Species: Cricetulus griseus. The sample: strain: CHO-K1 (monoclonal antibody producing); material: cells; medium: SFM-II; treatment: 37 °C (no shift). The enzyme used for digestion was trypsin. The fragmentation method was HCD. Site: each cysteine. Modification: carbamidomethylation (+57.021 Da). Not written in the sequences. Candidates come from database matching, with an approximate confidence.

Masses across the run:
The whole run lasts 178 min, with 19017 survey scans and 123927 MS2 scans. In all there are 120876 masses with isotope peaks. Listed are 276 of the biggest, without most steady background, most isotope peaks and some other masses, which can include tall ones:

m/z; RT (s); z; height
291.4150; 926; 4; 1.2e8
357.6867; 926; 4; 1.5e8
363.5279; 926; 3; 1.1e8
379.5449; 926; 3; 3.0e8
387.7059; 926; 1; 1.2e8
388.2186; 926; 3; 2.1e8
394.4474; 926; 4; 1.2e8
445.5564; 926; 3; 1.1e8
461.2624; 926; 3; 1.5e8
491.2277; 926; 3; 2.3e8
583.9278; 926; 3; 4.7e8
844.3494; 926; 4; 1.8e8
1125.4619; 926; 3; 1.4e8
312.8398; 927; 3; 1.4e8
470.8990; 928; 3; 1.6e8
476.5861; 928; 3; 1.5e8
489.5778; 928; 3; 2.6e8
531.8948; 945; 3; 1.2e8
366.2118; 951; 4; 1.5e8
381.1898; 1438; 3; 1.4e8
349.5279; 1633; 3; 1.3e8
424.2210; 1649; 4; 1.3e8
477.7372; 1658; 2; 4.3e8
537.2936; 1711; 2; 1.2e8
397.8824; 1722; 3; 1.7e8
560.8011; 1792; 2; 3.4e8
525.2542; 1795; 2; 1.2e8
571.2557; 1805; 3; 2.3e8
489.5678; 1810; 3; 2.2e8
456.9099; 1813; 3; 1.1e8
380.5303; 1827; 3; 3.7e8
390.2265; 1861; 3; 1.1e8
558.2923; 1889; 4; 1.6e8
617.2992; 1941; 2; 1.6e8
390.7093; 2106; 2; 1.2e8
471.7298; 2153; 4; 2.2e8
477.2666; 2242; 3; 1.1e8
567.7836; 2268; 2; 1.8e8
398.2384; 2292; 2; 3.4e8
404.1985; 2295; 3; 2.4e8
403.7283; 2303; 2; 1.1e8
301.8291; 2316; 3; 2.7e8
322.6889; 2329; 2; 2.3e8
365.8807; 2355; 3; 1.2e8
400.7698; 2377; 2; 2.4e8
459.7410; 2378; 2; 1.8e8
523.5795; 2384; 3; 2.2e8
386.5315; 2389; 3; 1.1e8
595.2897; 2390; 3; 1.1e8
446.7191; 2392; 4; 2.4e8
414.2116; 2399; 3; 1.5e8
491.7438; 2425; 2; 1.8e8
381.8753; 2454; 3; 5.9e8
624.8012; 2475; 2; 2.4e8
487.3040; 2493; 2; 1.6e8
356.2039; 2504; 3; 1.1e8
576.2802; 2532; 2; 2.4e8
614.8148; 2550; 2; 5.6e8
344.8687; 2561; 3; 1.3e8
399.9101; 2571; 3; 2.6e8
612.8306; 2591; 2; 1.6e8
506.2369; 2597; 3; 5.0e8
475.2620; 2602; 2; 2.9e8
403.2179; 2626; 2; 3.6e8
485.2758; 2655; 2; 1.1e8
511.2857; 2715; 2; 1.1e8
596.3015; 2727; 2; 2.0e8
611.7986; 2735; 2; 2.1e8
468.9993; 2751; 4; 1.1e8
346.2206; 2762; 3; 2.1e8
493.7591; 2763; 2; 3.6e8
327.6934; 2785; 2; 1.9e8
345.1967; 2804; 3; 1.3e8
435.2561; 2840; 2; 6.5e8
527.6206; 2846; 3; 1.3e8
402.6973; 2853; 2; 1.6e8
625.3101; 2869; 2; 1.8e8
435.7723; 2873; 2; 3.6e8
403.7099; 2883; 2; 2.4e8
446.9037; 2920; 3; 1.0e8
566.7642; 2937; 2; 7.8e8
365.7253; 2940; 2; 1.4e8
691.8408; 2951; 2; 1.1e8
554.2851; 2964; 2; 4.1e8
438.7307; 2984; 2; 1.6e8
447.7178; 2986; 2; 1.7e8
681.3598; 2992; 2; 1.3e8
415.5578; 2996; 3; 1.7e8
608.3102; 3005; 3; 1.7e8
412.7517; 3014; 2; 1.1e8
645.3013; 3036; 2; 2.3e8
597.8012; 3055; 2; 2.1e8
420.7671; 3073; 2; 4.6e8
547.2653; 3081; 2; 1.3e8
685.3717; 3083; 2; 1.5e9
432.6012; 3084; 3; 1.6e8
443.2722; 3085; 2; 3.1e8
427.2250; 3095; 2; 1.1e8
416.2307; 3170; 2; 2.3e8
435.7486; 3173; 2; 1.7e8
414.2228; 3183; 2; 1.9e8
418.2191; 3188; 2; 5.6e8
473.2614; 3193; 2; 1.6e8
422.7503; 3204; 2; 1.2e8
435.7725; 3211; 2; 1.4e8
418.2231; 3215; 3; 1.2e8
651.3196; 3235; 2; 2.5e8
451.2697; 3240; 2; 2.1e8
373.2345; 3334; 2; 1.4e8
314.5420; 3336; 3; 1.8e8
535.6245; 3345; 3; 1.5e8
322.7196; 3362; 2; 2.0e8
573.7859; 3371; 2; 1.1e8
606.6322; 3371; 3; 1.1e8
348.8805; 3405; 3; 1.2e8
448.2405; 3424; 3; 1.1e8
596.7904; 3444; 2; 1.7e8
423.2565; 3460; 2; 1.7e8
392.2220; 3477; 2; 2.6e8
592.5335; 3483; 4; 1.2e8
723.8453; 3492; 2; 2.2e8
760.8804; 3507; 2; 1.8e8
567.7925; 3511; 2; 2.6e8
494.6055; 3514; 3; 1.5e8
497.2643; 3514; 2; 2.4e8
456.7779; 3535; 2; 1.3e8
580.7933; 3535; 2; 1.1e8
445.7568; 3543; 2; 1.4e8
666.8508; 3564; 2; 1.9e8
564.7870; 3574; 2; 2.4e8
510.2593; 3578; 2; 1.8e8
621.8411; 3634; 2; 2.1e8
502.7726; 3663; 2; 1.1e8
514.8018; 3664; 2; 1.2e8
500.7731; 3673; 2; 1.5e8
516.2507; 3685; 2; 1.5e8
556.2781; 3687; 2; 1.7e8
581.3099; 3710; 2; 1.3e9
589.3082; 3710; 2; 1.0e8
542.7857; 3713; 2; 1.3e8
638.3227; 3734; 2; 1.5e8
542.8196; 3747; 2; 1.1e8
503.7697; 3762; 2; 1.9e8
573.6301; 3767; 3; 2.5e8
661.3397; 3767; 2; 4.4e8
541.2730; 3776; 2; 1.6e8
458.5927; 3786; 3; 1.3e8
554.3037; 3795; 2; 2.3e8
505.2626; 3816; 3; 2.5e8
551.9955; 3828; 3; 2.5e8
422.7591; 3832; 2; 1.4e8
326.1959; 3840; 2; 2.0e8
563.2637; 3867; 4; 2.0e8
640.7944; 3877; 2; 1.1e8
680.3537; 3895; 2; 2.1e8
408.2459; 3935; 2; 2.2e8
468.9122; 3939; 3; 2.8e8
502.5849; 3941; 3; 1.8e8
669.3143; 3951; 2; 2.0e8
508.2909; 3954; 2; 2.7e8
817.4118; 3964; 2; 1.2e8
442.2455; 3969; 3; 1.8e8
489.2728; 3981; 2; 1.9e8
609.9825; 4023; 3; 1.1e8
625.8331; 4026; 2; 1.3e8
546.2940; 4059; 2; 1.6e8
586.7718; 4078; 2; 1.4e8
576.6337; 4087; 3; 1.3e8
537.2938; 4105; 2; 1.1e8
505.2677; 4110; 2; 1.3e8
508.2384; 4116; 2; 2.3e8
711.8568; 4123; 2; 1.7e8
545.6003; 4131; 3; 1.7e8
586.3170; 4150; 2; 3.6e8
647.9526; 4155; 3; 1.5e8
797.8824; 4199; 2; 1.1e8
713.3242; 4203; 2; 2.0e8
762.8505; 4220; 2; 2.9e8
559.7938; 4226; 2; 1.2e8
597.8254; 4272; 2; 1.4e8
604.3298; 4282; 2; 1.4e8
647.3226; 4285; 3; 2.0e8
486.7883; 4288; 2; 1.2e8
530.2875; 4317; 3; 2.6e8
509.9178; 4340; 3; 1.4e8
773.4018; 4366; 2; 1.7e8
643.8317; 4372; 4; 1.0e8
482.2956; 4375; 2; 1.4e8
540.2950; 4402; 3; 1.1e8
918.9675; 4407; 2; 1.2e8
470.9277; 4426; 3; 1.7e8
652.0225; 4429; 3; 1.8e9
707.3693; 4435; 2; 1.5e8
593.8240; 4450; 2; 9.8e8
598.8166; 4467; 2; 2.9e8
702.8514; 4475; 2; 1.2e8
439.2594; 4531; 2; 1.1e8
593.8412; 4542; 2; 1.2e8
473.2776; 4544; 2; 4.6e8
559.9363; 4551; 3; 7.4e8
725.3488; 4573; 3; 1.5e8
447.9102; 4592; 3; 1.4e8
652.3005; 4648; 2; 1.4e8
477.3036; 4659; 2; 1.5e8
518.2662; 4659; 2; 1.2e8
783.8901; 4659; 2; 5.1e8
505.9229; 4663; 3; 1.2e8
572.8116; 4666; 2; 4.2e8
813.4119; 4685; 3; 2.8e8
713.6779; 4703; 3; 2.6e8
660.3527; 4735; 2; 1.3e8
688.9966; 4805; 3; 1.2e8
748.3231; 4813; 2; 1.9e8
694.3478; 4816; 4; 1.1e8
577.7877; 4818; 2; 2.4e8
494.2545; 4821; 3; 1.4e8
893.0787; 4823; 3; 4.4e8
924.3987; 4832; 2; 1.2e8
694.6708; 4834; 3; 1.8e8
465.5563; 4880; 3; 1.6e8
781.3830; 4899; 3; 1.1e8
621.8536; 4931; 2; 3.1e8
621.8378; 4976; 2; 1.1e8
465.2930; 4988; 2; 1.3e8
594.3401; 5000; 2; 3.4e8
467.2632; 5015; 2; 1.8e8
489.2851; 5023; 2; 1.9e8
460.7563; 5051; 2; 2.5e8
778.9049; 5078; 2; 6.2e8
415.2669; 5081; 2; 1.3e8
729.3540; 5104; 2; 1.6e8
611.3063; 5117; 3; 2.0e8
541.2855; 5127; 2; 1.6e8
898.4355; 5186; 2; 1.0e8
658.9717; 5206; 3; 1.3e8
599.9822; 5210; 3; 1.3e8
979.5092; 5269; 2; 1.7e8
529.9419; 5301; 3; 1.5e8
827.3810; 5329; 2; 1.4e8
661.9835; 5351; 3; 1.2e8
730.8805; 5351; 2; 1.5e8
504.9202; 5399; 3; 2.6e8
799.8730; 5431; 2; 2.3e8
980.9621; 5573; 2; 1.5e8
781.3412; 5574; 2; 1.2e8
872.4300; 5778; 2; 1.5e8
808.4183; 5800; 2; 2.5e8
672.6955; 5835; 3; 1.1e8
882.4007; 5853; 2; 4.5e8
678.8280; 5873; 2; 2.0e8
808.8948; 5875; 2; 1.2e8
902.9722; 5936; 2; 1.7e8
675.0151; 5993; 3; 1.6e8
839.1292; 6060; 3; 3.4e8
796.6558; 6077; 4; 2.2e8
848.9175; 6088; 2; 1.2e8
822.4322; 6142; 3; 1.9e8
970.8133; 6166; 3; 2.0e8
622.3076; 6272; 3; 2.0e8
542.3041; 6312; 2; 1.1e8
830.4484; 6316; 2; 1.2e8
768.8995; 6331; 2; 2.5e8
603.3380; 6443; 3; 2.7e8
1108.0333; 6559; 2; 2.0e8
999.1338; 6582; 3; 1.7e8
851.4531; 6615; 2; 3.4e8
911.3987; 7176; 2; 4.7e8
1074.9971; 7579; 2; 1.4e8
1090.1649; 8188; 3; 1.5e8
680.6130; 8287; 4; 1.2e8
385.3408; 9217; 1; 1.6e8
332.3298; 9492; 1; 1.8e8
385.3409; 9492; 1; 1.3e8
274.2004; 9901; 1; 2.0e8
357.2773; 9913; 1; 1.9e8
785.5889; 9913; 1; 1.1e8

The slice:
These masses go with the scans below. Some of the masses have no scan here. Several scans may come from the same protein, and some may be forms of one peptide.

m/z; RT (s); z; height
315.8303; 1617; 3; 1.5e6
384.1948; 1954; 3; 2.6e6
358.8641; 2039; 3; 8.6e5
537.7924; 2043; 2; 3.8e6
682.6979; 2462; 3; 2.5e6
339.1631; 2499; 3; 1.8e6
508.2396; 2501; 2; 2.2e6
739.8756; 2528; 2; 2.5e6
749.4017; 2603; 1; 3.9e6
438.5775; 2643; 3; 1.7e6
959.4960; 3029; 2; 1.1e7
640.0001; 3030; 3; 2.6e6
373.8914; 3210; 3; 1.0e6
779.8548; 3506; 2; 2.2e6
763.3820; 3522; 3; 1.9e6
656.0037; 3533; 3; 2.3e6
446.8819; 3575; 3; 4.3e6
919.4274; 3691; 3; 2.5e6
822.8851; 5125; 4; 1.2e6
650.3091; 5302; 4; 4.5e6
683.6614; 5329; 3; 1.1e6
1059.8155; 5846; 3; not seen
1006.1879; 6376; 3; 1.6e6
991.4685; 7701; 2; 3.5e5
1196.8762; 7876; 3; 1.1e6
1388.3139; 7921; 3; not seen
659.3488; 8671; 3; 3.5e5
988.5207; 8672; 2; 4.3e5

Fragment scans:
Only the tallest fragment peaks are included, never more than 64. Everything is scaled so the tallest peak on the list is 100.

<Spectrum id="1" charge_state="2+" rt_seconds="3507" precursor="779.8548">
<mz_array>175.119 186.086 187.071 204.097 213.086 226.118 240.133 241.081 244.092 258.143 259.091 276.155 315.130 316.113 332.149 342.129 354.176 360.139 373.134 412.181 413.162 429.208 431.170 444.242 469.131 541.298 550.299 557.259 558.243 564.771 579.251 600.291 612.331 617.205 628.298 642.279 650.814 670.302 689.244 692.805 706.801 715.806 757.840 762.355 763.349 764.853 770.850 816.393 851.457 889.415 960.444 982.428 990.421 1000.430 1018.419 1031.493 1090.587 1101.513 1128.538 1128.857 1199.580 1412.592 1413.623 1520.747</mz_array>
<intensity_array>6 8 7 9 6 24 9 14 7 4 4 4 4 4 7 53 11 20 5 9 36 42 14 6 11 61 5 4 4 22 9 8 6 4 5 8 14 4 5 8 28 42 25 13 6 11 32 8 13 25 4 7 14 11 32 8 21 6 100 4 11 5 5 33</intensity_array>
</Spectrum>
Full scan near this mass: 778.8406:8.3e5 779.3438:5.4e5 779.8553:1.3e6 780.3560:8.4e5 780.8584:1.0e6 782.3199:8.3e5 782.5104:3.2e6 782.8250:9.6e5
Interpreted peaks: 276.155 (y2); 444.242 (y4); 541.298 (y5); 612.331 (y6); 851.457 (y9); 1090.587 (y12); 469.131 (b4); 1018.419 (b11); 1412.592 (b15); 258.143 (y2-H2O); 990.421 (a11); 770.850 (parent-H2O++); 240.133 (internal APA)
Interpretation: S(+79.97)ETAPAAPAAAPPAEK
Assignment confidence: moderate, 70%
Close rivals: another sequence or form - very low, 30%

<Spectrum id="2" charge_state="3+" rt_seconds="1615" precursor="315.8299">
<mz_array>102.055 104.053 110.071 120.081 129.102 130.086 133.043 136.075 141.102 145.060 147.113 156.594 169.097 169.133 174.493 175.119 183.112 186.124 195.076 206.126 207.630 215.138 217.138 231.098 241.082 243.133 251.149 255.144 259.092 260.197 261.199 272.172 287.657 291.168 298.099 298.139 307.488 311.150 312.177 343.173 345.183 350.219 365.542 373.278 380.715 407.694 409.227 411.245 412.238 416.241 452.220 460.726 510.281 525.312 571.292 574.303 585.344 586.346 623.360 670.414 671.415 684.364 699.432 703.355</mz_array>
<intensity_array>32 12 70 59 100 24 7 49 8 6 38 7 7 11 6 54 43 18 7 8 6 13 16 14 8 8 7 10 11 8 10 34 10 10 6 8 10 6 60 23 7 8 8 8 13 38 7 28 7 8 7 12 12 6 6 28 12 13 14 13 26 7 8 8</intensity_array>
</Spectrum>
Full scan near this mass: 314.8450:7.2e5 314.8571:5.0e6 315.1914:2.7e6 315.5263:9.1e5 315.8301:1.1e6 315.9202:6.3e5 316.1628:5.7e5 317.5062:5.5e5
Interpreted peaks: 175.119 (y1); 312.177 (y2); 156.594 (y2++); 411.245 (y3); 206.126 (y3++); 574.303 (y4); 287.657 (y4++); 703.355 (y5); 243.133 (b2); 343.173 (y5-H2O++); 407.694 (y6-H2O++); 215.138 (a2); 102.055 (imm(E)); 110.071 (imm(H)); 136.075 (imm(Y))
Interpretation: IEEYVHR
Assignment confidence: high, 95%
Close rivals: none

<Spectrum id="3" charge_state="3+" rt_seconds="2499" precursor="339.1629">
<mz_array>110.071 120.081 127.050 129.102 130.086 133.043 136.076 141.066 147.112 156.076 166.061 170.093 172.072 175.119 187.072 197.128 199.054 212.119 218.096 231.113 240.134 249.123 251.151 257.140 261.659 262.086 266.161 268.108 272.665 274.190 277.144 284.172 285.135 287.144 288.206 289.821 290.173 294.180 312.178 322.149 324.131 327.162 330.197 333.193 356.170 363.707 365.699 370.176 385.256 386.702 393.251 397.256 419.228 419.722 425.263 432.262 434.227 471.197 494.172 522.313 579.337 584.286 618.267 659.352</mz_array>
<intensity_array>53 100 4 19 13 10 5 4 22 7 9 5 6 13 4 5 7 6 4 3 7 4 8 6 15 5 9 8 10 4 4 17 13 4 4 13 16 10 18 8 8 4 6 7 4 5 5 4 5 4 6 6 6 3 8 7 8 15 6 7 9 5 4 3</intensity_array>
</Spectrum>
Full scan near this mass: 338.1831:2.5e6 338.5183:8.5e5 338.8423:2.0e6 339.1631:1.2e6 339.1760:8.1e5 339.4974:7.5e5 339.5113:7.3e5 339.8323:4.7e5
Interpreted peaks: 175.119 (y1); 312.178 (y2); 425.263 (y3); 522.313 (y4); 261.659 (y4++); 579.337 (y5); 290.173 (y5++); 363.707 (y6++); 494.172 (b4); 419.228 (y7-H2O++); 419.722 (y7-NH3++); 133.043 (a1); 262.086 (a2); 251.151 (internal LH); 110.071 (imm(H)); 120.081 (imm(F))
Interpretation: CEFGPLHR
Assignment confidence: very high, 99%
Close rivals: none
Further peaks fit a co-eluting peptide: FHADFLHK, charge 3, m/z 338.84; its peaks: 147.112 (y1); 284.172 (y2); 285.135 (b2); 356.170 (b3); 397.256 (y3); 471.197 (b4); 618.267 (b5); 659.352 (y5)

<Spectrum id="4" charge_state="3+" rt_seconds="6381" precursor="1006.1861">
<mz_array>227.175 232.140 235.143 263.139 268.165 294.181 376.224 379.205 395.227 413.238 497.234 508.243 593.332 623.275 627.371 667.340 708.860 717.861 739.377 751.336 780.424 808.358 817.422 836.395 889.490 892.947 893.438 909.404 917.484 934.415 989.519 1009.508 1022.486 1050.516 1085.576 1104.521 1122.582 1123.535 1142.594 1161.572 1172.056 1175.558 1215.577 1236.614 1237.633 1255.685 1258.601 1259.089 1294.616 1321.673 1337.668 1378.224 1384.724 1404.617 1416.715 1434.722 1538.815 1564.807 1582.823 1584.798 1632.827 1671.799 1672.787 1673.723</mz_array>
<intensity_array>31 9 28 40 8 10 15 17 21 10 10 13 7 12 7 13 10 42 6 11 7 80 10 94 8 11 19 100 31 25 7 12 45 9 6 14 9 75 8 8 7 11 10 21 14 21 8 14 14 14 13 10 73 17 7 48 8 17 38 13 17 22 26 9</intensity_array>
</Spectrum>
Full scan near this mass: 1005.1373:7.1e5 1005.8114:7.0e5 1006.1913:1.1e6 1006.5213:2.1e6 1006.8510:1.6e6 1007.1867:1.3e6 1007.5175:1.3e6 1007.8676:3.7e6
Interpreted peaks: 232.140 (y2); 379.205 (y3); 508.243 (y4); 623.275 (y5); 751.336 (y6); 808.358 (y7); 909.404 (y8); 1022.486 (y9); 1123.535 (y10); 1236.614 (y11); 1337.668 (y12); 1434.722 (y13); 717.861 (y13++); 1632.827 (y15); 263.139 (b2); 376.224 (b3); 780.424 (b6); 917.484 (b7); 1085.576 (b9); 1142.594 (b10); 1255.685 (b11); 1384.724 (b12); 1582.823 (b14); 1416.715 (y13-H2O); 708.860 (y13-H2O++); 1564.807 (b14-H2O); 989.519 (b18-NH3++); 235.143 (a2); 889.490 (a7); 413.238 (internal TPTL); 627.371 (internal PTLTLT)
Interpretation: VYIYLQHPAGIEPTPTLTLTGQDEFGR
Assignment confidence: very high, 99%
Close rivals: none

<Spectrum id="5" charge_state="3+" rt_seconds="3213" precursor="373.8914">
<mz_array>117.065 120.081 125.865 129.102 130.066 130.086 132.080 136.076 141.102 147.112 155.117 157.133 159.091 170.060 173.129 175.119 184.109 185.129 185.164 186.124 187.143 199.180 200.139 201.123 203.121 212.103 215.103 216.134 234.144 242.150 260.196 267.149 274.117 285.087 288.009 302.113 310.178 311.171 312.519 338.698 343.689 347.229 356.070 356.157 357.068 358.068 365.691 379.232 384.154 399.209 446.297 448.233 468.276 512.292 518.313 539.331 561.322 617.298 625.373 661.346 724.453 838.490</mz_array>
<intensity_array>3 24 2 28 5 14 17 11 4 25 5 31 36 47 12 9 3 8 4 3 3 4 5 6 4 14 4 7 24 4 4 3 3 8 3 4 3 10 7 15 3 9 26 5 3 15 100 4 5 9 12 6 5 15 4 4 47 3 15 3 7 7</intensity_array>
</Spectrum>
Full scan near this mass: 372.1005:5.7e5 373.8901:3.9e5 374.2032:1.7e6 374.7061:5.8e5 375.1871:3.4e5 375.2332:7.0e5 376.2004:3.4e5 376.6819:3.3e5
Interpreted peaks: 175.119 (y1); 399.209 (y3); 512.292 (y4); 625.373 (y5); 724.453 (y6); 838.490 (y7); 468.276 (y8++); 312.519 (y8+++); 185.129 (b2); 157.133 (a2)
Interpretation: AIPNVIISHR
Assignment confidence: high, 90%
Close rivals: none

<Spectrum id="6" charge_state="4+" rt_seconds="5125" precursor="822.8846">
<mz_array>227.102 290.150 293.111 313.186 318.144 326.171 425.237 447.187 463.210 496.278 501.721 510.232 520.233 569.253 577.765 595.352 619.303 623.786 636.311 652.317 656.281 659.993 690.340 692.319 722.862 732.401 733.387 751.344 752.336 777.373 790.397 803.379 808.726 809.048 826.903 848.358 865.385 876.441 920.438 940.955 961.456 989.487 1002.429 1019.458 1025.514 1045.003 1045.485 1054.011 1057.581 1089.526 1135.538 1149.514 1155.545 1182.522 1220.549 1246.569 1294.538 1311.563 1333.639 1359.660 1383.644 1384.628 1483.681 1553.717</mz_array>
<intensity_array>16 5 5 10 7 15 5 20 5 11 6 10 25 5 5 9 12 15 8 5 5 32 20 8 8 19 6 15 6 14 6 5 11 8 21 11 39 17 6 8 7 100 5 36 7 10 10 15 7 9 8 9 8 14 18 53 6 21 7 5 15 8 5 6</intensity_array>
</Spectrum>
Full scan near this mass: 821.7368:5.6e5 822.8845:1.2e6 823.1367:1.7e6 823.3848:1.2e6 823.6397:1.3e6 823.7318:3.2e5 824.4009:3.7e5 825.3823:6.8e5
Interpreted peaks: 463.210 (y5); 520.233 (y6); 619.303 (y7); 690.340 (y8); 920.438 (y10); 1149.514 (y13); 1246.569 (y14); 623.786 (y14++); 1383.644 (y15); 692.319 (y15++); 1553.717 (y17); 777.373 (y17++); 826.903 (y18++); 876.441 (y19++); 940.955 (y20++); 989.487 (y21++); 659.993 (y21+++); 1054.011 (y22++); 1135.538 (y23++); 808.726 (y25+++); 636.311 (b5); 751.344 (b6); 865.385 (b7); 1019.458 (b9); 510.232 (b9++); 1182.522 (b10); 1311.563 (b11); 656.281 (b11++); 1045.003 (y22-H2O++); 1045.485 (y22-NH3++); 1155.545 (y24-NH3++); 848.358 (b7-NH3); 1002.429 (b9-NH3); 501.721 (b9-NH3++); 1294.538 (b11-NH3); 227.102 (internal EP); 293.111 (internal YE); 318.144 (internal PGY); 326.171 (internal PEV); 425.237 (internal PEVV); 447.187 (internal PGYE); 496.278 (internal PEVVA)
Interpretation: KCFSIDNPGYEPEVVAVHPGGDMVAVGGSDGK
Assignment confidence: very high, 99%
Close rivals: none

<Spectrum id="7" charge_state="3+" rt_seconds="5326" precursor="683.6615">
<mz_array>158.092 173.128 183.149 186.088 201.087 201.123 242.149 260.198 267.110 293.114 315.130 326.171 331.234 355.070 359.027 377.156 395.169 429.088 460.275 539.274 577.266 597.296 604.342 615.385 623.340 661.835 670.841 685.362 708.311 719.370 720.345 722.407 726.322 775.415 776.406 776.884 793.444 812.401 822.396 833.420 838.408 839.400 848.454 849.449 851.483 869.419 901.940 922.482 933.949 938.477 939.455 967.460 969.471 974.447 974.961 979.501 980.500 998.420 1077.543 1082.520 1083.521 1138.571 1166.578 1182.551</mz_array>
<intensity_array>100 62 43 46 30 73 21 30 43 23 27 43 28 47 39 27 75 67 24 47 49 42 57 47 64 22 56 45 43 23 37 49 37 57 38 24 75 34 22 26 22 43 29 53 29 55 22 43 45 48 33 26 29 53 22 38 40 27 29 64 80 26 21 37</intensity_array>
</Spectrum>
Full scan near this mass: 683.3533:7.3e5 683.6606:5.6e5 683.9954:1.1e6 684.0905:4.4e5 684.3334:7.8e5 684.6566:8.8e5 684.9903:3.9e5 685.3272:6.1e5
Interpreted peaks: 260.198 (y2); 331.234 (y3); 460.275 (y4); 623.340 (y5); 722.407 (y6); 793.444 (y7); 922.482 (y8); 1082.520 (y9); 267.110 (b2); 395.169 (b3); 726.322 (b6); 839.400 (b7); 967.460 (b8); 776.406 (y7-NH3); 377.156 (b3-H2O); 708.311 (b6-H2O); 1083.521 (y9 iso1)
Interpretation: EHQPFSLQCEAVYEALK
Assignment confidence: very high, 99%
Close rivals: none

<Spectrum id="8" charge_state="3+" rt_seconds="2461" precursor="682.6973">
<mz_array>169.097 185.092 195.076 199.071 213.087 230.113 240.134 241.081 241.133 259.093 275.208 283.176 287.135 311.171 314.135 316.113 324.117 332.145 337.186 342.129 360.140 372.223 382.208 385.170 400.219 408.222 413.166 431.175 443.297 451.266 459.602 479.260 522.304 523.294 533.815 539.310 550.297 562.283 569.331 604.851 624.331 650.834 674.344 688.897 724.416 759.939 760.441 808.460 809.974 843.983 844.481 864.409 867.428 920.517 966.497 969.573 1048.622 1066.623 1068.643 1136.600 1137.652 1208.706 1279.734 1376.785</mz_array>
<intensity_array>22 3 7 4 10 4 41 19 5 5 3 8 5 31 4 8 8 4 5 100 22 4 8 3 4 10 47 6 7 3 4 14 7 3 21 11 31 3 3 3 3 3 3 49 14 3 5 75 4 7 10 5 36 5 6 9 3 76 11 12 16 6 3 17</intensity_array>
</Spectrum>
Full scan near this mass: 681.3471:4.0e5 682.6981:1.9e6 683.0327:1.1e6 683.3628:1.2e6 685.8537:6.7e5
Interpreted peaks: 275.208 (y2); 443.297 (y4); 969.573 (y9); 1066.623 (y10); 533.815 (y10++); 1137.652 (y11); 569.331 (y11++); 1208.706 (y12); 604.851 (y12++); 1279.734 (y13); 1376.785 (y14); 688.897 (y14++); 724.416 (y15++); 759.939 (y16++); 808.460 (y17++); 843.983 (y18++); 259.093 (b2); 360.140 (b3); 431.175 (b4); 1048.622 (y10-H2O); 241.081 (b2-H2O); 342.129 (b3-H2O); 413.166 (b4-H2O); 332.145 (a3); 169.097 (internal AP); 240.134 (internal APA); 311.171 (internal APAA); 337.186 (internal PAAP); 408.222 (internal PAAPA); 479.260 (internal PAAPAA); 624.331 (internal PPAEKT); 760.441 (y16++ iso1); 844.481 (y18++ iso1)
Interpretation: (+42.01)-SETAPAAPAAAPPAEKTPAKK
Assignment confidence: very high, 99%
Close rivals: none

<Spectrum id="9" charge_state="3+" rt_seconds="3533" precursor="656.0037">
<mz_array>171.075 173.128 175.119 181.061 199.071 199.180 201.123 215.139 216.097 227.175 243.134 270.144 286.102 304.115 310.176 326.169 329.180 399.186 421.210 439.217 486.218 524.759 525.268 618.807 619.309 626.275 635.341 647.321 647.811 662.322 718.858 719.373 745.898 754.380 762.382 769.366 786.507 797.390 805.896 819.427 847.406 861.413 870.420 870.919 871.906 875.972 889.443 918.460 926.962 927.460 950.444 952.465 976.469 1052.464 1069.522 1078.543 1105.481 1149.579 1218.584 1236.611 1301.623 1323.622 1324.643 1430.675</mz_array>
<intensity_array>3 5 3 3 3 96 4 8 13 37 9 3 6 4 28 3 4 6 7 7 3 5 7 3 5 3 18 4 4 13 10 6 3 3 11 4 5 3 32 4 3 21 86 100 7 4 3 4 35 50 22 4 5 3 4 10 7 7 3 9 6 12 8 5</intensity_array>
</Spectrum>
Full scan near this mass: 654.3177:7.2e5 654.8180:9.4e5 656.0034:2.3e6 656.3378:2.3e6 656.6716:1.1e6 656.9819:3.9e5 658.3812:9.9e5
Interpreted peaks: 310.176 (y2); 439.217 (y3); 635.341 (y5); 950.444 (y8); 1078.543 (y9); 1149.579 (y10); 1236.611 (y11); 618.807 (y11++); 662.322 (y12++); 718.858 (y13++); 762.382 (y14++); 805.896 (y15++); 870.420 (y16++); 926.962 (y17++); 227.175 (b2); 421.210 (y3-H2O); 1218.584 (y11-H2O); 797.390 (y15-NH3++); 861.413 (y16-H2O++); 199.180 (a2); 173.128 (internal SL-CO); 201.123 (internal SL); 215.139 (internal LE-CO); 243.134 (internal LE); 286.102 (internal ESS-H2O); 304.115 (internal ESS); 326.169 (internal EPV); 619.309 (y11++ iso1); 870.919 (y16++ iso1); 927.460 (y17++ iso1)
Interpretation: ILESSLSSAKGEEPVEYK
Assignment confidence: very high, 99%
Close rivals: none

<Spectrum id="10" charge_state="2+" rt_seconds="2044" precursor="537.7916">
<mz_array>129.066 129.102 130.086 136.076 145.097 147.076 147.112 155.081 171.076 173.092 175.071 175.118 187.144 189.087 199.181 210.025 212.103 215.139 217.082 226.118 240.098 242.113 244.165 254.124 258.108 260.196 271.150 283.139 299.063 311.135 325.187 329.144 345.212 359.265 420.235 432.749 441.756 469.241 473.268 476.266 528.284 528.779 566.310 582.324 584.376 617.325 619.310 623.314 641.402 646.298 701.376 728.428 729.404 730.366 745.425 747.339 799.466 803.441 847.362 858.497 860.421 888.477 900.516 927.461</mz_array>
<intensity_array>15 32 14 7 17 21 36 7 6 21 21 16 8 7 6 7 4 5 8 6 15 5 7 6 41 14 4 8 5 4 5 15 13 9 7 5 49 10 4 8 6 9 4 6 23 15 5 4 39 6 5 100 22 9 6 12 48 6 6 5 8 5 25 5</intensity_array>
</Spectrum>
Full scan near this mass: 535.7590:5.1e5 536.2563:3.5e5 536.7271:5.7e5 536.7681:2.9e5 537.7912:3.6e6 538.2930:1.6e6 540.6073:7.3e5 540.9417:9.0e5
Interpreted peaks: 147.112 (y1); 260.196 (y2); 359.265 (y3); 584.376 (y5); 641.402 (y6); 728.428 (y7); 799.466 (y8); 900.516 (y9); 175.071 (b2); 129.102 (y1-H2O); 130.086 (y1-NH3); 441.756 (y9-H2O++); 258.108 (b3-H2O); 329.144 (b4-H2O); 147.076 (a2); 145.097 (internal TA-CO); 155.081 (internal GP); 171.076 (internal ST-H2O); 173.092 (internal TA); 189.087 (internal ST); 226.118 (internal PQ); 242.113 (internal SGP); 283.139 (internal GPQ); 325.187 (internal PQV)
Interpretation: SSTASGPQVLK
Assignment confidence: very high, 99%
Close rivals: none

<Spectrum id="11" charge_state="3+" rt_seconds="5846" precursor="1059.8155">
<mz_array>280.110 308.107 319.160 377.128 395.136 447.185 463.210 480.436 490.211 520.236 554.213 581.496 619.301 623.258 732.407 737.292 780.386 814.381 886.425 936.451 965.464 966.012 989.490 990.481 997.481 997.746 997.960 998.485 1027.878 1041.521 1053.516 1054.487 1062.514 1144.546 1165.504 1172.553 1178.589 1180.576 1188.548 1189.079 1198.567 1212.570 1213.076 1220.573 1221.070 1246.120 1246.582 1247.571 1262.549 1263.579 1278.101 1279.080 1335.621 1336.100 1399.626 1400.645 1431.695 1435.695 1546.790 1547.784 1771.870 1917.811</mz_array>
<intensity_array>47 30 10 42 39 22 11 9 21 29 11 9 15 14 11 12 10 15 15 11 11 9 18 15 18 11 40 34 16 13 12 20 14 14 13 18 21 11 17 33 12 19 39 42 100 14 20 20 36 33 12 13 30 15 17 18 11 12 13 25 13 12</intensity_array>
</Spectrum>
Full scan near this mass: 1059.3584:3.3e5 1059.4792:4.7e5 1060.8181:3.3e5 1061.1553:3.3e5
Interpreted peaks: 319.160 (y3); 463.210 (y5); 520.236 (y6); 619.301 (y7); 936.451 (y10); 1165.504 (y13); 1262.549 (y14); 1399.626 (y15); 997.481 (y21++); 1220.573 (y25++); 308.107 (b2); 395.136 (b3); 623.258 (b5); 737.292 (b6); 1198.567 (y14-CH4SO); 1335.621 (y15-CH4SO); 377.128 (b3-H2O); 490.211 (b4-H2O); 997.960 (b18-NH3++); 1054.487 (b20-H2O++); 280.110 (a2); 447.185 (internal PGYE); 1221.070 (y25++ iso1)
Interpretation: CFSIDNPGYEPEVVAVHPGGDM(+15.99)VAVGGSDGK via the M+1 peak
Assignment confidence: high, 90%
Close rivals: none

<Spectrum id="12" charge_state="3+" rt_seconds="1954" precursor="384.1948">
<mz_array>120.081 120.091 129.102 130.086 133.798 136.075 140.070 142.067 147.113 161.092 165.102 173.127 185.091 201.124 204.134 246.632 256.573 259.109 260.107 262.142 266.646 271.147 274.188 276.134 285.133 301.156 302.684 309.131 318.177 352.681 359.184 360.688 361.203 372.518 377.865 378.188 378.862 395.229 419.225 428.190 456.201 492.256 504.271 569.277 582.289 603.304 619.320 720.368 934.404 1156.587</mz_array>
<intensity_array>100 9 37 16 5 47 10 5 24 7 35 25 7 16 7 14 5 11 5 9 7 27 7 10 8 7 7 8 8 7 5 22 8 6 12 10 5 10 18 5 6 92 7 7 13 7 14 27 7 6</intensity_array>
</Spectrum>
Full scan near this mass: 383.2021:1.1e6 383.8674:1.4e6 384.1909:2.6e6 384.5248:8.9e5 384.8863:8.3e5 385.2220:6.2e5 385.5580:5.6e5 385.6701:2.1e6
Interpreted peaks: 147.113 (y1); 204.134 (y2); 318.177 (y3); 419.225 (y4); 582.289 (y5); 309.131 (b3); 456.201 (b4); 129.102 (y1-H2O); 130.086 (y1-NH3); 378.188 (parent-H2O+++); 120.081 (imm(F)); 136.075 (imm(Y))
Interpretation: GNHFLYTNGK
Assignment confidence: high, 90%
Close rivals: none

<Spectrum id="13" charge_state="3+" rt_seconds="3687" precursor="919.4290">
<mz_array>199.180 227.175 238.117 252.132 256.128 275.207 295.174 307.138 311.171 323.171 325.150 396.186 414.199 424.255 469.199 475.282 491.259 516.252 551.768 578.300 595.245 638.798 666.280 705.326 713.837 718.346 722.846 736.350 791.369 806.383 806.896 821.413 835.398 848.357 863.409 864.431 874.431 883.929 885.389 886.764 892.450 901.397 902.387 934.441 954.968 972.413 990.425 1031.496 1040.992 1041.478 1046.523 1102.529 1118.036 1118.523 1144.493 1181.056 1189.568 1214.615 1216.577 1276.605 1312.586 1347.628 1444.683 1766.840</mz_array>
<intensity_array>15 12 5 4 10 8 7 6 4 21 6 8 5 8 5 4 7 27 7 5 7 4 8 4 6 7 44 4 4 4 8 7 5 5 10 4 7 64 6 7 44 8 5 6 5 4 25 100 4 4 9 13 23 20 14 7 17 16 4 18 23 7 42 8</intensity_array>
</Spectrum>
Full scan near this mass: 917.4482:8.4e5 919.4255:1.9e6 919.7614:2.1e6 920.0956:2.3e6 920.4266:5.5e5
Interpreted peaks: -
Interpretation: unidentified

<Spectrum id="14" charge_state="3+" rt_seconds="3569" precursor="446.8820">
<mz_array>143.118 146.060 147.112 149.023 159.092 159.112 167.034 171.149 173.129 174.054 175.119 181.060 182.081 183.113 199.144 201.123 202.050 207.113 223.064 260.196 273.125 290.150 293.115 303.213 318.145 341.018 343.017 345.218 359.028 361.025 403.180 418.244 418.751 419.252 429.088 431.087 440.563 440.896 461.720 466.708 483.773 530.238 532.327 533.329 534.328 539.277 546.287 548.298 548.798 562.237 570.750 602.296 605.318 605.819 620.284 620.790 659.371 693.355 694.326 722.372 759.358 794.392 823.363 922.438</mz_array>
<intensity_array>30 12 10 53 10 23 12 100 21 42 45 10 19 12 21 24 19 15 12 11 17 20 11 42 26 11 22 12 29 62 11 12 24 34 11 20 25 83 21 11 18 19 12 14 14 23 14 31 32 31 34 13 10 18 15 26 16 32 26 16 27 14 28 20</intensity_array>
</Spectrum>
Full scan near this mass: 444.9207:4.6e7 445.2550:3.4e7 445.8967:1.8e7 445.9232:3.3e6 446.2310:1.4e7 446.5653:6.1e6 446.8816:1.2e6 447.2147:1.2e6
Interpreted peaks: 175.119 (y1); 303.213 (y2); 418.244 (y3); 694.326 (y5); 823.363 (y6); 922.438 (y7); 461.720 (y7++); 570.750 (y8++); 620.284 (y9++); 199.144 (b2); 403.180 (y6-H2O++); 562.237 (y8-NH3++); 171.149 (a2); 159.092 (imm(W))
Interpretation: VVW(+31.99)VEEM(+15.99)DKR
Assignment confidence: high, 90%
Close rivals: none

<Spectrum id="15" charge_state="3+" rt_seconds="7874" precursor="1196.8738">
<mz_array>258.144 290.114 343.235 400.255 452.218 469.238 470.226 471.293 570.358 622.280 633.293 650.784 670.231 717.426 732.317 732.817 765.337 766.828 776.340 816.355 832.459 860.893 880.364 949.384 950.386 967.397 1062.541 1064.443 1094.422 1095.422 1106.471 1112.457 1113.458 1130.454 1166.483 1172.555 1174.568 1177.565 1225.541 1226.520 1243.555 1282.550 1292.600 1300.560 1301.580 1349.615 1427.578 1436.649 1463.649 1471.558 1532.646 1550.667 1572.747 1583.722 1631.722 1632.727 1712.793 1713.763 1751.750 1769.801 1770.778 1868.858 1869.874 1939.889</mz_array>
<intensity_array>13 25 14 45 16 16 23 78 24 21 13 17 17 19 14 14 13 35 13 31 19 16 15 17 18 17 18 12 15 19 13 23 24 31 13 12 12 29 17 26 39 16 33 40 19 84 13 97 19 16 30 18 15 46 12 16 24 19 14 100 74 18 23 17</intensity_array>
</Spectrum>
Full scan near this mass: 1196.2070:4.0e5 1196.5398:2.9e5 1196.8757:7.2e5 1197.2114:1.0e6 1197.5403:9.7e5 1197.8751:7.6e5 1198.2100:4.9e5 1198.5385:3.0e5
Interpreted peaks: 343.235 (y3); 400.255 (y4); 471.293 (y5); 570.358 (y6); 717.426 (y7); 832.459 (y8); 1062.541 (y10); 1177.565 (y11); 1292.600 (y12); 1349.615 (y13); 1436.649 (y14); 1583.722 (y15); 1712.793 (y16); 1769.801 (y17); 1868.858 (y18); 1939.889 (y19); 765.337 (b7); 880.364 (b8); 967.397 (b9); 1130.454 (b10); 1243.555 (b11); 1300.560 (b12); 1463.649 (b13); 1550.667 (b14); 1751.750 (y17-H2O); 469.238 (b5-H2O); 470.226 (b5-NH3); 633.293 (b6-NH3); 949.384 (b9-H2O); 950.386 (b9-NH3); 1112.457 (b10-H2O); 1113.458 (b10-NH3); 1225.541 (b11-H2O); 1226.520 (b11-NH3); 1282.550 (b12-H2O); 1532.646 (b14-H2O); 1631.722 (b15-H2O); 1632.727 (b15-NH3); 258.144 (internal SVA); 1869.874 (y18 iso1)
Interpretation: QASSIYDDSYLGYSVAVGEFSGDDTEDFVAGVPK
Assignment confidence: very high, 99%
Close rivals: none

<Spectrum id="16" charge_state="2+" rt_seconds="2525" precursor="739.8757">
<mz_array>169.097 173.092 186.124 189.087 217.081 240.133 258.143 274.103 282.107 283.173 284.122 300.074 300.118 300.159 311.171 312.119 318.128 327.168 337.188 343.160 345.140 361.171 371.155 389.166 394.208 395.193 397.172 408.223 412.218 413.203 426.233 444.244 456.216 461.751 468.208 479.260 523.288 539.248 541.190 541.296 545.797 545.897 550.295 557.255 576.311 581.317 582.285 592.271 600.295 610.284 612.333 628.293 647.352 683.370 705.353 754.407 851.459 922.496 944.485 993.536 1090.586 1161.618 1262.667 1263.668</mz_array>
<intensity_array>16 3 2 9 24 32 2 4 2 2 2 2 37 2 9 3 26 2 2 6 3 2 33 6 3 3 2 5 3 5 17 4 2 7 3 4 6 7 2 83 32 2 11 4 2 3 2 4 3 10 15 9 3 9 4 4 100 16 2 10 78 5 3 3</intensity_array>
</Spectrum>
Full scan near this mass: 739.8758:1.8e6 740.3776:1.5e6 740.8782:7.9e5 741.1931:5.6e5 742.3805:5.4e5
Interpreted peaks: 444.244 (y4); 541.296 (y5); 612.333 (y6); 683.370 (y7); 754.407 (y8); 851.459 (y9); 426.233 (y9++); 922.496 (y10); 461.751 (y10++); 993.536 (y11); 1090.586 (y12); 545.797 (y12++); 1161.618 (y13); 581.317 (y13++); 1262.667 (y14); 217.081 (b2); 318.128 (b3); 389.166 (b4); 557.255 (b6); 628.293 (b7); 258.143 (y2-H2O); 523.288 (y5-H2O); 300.118 (b3-H2O); 371.155 (b4-H2O); 468.208 (b5-H2O); 539.248 (b6-H2O); 610.284 (b7-H2O); 189.087 (a2); 361.171 (a4); 600.295 (a7); 169.097 (internal AP); 173.092 (internal TA); 240.133 (internal APA); 311.171 (internal APAA); 337.188 (internal PAAP); 395.193 (internal PPAE); 408.223 (internal PAAPA); 479.260 (internal PAAPAA); 1263.668 (y14 iso1)
Interpretation: SETAPAAPAAAPPAEK
Assignment confidence: very high, 99%
Close rivals: none

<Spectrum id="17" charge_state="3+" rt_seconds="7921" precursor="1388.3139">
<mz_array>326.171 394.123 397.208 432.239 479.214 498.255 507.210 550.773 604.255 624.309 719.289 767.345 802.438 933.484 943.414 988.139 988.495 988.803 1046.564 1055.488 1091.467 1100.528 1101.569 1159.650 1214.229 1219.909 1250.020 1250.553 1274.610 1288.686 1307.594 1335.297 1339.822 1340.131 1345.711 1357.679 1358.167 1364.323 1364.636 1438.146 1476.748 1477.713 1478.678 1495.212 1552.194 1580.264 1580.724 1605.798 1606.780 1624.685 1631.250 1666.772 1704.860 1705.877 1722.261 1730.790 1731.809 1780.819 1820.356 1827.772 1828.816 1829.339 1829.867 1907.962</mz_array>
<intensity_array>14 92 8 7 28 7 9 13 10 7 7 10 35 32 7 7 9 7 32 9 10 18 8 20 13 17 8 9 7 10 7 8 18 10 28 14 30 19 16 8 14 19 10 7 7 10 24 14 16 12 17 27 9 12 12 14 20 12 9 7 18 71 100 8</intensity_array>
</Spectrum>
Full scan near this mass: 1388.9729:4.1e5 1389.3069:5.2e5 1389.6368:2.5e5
Interpreted peaks: 802.438 (y7); 933.484 (y8); 1046.564 (y9); 1159.650 (y10); 1288.686 (y11); 1345.711 (y12); 1476.748 (y13); 1605.798 (y14); 1704.860 (y15); 1730.790 (y31++); 394.123 (b3); 507.210 (b4); 604.255 (b5); 1722.261 (y31-NH3++); 1820.356 (y33-NH3++); 479.214 (a4); 326.171 (internal DIP); 397.208 (internal PVEA); 498.255 (internal PVEAT); 1705.877 (y15 iso1)
Interpretation: YDDIPVEATGNNCPPHIESFSDVEMGEIIMGNIELTR
Assignment confidence: high, 90%
Close rivals: none

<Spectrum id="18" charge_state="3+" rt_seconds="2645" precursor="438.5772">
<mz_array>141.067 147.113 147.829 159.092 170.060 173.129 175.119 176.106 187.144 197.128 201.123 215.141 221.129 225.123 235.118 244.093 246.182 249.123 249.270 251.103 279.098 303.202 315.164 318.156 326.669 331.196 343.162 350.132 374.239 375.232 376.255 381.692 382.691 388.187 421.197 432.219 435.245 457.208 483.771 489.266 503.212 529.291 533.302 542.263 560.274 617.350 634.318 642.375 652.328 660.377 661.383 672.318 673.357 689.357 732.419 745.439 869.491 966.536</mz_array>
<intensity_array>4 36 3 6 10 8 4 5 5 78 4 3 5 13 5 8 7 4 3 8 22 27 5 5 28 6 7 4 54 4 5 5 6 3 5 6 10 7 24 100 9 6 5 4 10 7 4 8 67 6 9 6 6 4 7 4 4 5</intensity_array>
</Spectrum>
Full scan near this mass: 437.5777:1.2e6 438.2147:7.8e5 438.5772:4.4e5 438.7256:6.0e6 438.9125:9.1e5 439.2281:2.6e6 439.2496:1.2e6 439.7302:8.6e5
Interpreted peaks: 147.113 (y1); 376.255 (y3); 732.419 (y6); 869.491 (y7); 435.245 (y7++); 966.536 (y8); 483.771 (y8++); 533.302 (y9++); 249.123 (b2); 221.129 (a2)
Interpretation: FTVPHLQDTKK
Assignment confidence: high, 90%
Close rivals: none

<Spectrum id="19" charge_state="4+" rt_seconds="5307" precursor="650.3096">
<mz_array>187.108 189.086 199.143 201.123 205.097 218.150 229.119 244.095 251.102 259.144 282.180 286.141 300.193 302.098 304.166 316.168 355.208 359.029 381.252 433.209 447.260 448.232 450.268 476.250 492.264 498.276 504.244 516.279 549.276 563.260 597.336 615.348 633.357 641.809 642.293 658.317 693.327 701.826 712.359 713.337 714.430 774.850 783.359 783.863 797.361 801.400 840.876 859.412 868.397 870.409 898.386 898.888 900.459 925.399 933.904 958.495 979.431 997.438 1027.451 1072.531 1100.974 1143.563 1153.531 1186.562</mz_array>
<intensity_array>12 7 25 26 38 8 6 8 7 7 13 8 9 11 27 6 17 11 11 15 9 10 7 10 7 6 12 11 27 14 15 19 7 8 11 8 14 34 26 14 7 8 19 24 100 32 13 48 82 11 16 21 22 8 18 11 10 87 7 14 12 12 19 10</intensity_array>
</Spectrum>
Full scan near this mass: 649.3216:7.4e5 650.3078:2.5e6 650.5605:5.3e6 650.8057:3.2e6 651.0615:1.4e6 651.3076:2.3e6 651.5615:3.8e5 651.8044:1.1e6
Interpreted peaks: 218.150 (y2); 355.208 (y3); 492.264 (y4); 712.359 (y6); 859.412 (y7); 958.495 (y8); 1072.531 (y9); 1186.562 (y10); 658.317 (y11++); 701.826 (y12++); 783.359 (y13++); 840.876 (y14++); 898.386 (y15++); 933.904 (y16++); 199.143 (b2); 300.193 (b3); 633.357 (b6); 201.123 (y2-NH3); 693.327 (y12-NH3++); 774.850 (y13-NH3++); 925.399 (y16-NH3++); 282.180 (b3-H2O); 381.252 (b4-H2O); 615.348 (b6-H2O); 714.430 (b7-H2O); 286.141 (internal VAD); 302.098 (internal ADD); 447.260 (internal VTVF); 783.863 (y13++ iso1); 898.888 (y15++ iso1)
Interpretation: VVTVFSVADDYSENNVFYGHHAK
Assignment confidence: very high, 99%
Close rivals: none
Further peaks fit a co-eluting peptide: FGVEAFSDCLR, charge 2, m/z 650.80; its peaks: 205.097 (b2); 304.166 (b3); 433.209 (b4); 448.232 (y3); 504.244 (b5); 563.260 (y4); 797.361 (y6); 868.397 (y7); 997.438 (y8); 1153.531 (y10)

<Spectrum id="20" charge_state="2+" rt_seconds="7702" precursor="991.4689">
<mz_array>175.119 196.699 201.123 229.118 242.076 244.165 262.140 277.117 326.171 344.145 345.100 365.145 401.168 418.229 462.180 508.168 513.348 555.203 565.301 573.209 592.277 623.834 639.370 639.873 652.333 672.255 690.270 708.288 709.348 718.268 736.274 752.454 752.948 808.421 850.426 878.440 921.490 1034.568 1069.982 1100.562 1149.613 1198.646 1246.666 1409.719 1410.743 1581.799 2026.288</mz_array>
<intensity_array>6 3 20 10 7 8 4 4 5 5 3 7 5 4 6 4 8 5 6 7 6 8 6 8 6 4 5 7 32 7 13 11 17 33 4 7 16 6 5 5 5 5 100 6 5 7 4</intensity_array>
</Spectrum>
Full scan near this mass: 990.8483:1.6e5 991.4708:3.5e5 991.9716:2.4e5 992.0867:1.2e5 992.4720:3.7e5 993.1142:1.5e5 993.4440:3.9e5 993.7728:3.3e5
Interpreted peaks: 262.140 (y2); 418.229 (y4); 565.301 (y5); 652.333 (y6); 709.348 (y7); 808.421 (y8); 921.490 (y9); 1034.568 (y10); 1149.613 (y11); 1246.666 (y12); 623.834 (y12++); 1409.719 (y13); 1581.799 (y15); 229.118 (b2); 344.145 (b3); 401.168 (b4); 573.209 (b6); 736.274 (b7); 555.203 (b6-H2O); 718.268 (b7-H2O); 201.123 (a2); 326.171 (internal PDL)
Interpretation: DLDGN(+0.98)GYPDLIVGSFGVDK
Assignment confidence: high, 95%
Close rivals: none

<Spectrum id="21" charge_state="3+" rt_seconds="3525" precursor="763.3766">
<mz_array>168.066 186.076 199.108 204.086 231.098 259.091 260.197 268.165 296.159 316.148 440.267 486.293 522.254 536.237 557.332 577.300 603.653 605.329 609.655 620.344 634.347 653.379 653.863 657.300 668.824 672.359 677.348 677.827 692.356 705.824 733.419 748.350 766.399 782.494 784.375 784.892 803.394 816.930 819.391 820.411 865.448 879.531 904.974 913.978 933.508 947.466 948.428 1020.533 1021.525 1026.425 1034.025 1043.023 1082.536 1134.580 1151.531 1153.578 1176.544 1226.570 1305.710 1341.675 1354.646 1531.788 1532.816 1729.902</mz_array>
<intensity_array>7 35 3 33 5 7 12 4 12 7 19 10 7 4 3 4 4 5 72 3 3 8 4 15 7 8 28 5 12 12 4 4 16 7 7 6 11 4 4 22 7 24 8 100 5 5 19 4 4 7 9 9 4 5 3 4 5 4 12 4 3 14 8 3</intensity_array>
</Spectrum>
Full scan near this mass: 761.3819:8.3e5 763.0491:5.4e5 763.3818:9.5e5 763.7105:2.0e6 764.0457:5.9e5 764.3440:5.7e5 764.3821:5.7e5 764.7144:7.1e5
Interpreted peaks: 605.329 (y6); 692.356 (y7); 820.411 (y8); 933.508 (y9); 1020.533 (y10); 1134.580 (y11); 316.148 (b3); 557.332 (b5); 672.359 (b6); 1082.536 (b10); 1153.578 (b11); 577.300 (b11++); 1354.646 (b13); 677.827 (b13++); 803.394 (y8-NH3); 1034.025 (y20-H2O++); 668.824 (b13-H2O++)
Interpretation: SDILKDPPSEANSIQSANATTK via the M+1 peak
Assignment confidence: high, 90%
Close rivals: none

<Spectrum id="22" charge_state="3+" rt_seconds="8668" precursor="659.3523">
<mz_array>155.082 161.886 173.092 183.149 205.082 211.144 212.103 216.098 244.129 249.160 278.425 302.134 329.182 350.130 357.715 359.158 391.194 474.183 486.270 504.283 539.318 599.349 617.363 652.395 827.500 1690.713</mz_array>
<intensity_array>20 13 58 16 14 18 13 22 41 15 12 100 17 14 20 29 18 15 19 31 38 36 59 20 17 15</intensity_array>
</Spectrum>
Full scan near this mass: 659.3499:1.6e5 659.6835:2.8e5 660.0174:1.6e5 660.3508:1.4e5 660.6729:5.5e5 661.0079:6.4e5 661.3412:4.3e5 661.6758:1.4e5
Interpreted peaks: 205.082 (y2); 302.134 (y3); 359.158 (y4); 474.183 (y5); 173.092 (b2); 244.129 (b3); 391.194 (b4); 504.283 (b5); 617.363 (b6); 827.500 (b8); 155.082 (b2-H2O); 486.270 (b5-H2O); 599.349 (b6-H2O); 183.149 (internal LP-CO); 211.144 (internal LP); 212.103 (internal GPG); 216.098 (internal SQ); 329.182 (internal LSQ); 539.318 (internal PILSQ)
Interpretation: TAAFLLPILSQIYADGPGE
Assignment confidence: very high, 99%
Close rivals: none

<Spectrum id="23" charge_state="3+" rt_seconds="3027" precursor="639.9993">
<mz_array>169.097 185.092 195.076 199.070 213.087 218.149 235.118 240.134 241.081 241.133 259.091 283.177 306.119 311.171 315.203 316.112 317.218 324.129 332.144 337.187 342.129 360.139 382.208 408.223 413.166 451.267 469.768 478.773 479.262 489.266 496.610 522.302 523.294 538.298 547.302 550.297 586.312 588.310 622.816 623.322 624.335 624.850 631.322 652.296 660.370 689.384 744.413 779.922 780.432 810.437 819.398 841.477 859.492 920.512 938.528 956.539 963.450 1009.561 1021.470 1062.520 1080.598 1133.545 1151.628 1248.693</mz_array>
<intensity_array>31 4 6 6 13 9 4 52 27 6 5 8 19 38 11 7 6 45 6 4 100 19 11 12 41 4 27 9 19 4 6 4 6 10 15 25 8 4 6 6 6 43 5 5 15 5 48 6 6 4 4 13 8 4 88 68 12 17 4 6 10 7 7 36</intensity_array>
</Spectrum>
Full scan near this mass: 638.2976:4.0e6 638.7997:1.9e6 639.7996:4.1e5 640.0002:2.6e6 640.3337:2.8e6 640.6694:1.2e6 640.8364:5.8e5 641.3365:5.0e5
Compared with scan 8, this peptide measures about 128.09 Da lighter. Recurring here: scan 8's b2 and b3. Shifted by that mass, divided by the ion's charge: that scan's y4 to 315.203 (y3 here), y9 to 841.477 (y8 here), y10 to 938.528 (y9 here), y10++ to 469.768 (y9++ here), y11 to 1009.561 (y10 here).
Interpreted peaks: 218.149 (y2); 315.203 (y3); 744.413 (y7); 841.477 (y8); 938.528 (y9); 469.768 (y9++); 1009.561 (y10); 1080.598 (y11); 1151.628 (y12); 1248.693 (y13); 624.850 (y13++); 660.370 (y14++); 779.922 (y17++); 259.091 (b2); 360.139 (b3); 920.512 (y9-H2O); 241.081 (b2-H2O); 342.129 (b3-H2O); 413.166 (b4-H2O); 652.296 (b7-H2O); 332.144 (a3); 169.097 (internal AP); 240.134 (internal APA); 311.171 (internal APAA); 337.187 (internal PAAP); 408.223 (internal PAAPA); 479.262 (internal PAAPAA); 624.335 (internal PPAEKT)
Interpretation: (+42.01)-SETAPAAPAAAPPAEKTPAK
Assignment confidence: very high, 99%
Close rivals: none

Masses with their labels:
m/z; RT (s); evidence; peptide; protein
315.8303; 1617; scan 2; IEEYVHR; Ddx3x
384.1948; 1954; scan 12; GNHFLYTNGK; Wdr1
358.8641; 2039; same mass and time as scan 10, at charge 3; SSTASGPQVLK; Itga5
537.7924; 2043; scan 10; SSTASGPQVLK; Itga5
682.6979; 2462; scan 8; (+42.01)-SETAPAAPAAAPPAEKTPAKK; H1.2 linker histone, cluster member (G3HDU1)
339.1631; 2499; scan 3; CEFGPLHR; Itga5
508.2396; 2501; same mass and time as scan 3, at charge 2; CEFGPLHR; Itga5
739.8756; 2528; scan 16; SETAPAAPAAAPPAEK; H1.2 linker histone, cluster member (G3HDU1)
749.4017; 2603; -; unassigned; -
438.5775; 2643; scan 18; FTVPHLQDTKK; Itga5
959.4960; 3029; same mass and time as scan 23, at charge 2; (+42.01)-SETAPAAPAAAPPAEKTPAK; H1.2 linker histone, cluster member (G3HDU1)
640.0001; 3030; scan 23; (+42.01)-SETAPAAPAAAPPAEKTPAK; H1.2 linker histone, cluster member (G3HDU1)
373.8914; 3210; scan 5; AIPNVIISHR; Transformation/transcription domain-associated protein (A0A8C2M7X8)
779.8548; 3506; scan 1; S(+79.97)ETAPAAPAAAPPAEK (uncertain); H1.2 linker histone, cluster member (G3HDU1), if the peptide is right
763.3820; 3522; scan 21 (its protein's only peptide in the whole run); SDILKDPPSEANSIQSANATTK via the M+1 peak; RING1 and YY1-binding protein (G3GS49) (rests on one peptide)
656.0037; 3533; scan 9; ILESSLSSAKGEEPVEYK; Itga5
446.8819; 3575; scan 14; VVW(+31.99)VEEM(+15.99)DKR; Ddx3x
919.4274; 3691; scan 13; unassigned; -
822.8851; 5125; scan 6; KCFSIDNPGYEPEVVAVHPGGDMVAVGGSDGK; Wdr1
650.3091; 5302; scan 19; VVTVFSVADDYSENNVFYGHHAK; Wdr1
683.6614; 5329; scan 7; EHQPFSLQCEAVYEALK; Itga5
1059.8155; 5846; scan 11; CFSIDNPGYEPEVVAVHPGGDM(+15.99)VAVGGSDGK via the M+1 peak; Wdr1
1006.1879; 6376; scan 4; VYIYLQHPAGIEPTPTLTLTGQDEFGR; Itga5
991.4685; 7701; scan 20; DLDGN(+0.98)GYPDLIVGSFGVDK; Itga5
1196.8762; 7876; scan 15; QASSIYDDSYLGYSVAVGEFSGDDTEDFVAGVPK; Itga5
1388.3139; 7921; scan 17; YDDIPVEATGNNCPPHIESFSDVEMGEIIMGNIELTR; Ddx3x
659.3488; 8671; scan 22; TAAFLLPILSQIYADGPGE; Ddx3x
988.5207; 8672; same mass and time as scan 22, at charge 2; TAAFLLPILSQIYADGPGE; Ddx3x

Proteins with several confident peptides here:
- Scans 2, 14, 17 and 22: 4 peptides of RNA helicase (Ddx3x, G3GSH5). These scans cover residues 163-199, 231-249, 419-428 and 522-528 of its 662 residues.
- Scans 3, 4, 7, 9, 10, 15, 18 and 20: 8 peptides of Integrin alpha-5 (Itga5, A0A061IJ01). These scans cover residues 123-140, 265-298, 368-394, 468-486, 752-762, 904-914, 925-932 and 953-969 of its 1053 residues.
- Scans 6, 11, 12 and 19: 4 peptides of WD repeat-containing protein 1 (Wdr1, A0A9J7EYX9). These scans cover residues 29-38, 437-468 and 512-534 of its 606 residues.
- Scans 8, 16 and 23: 3 peptides of H1.2 linker histone, cluster member (LOC100752904, G3HDU1). These scans cover residues 2-22 of its 212 residues. Scan 1 may belong here too.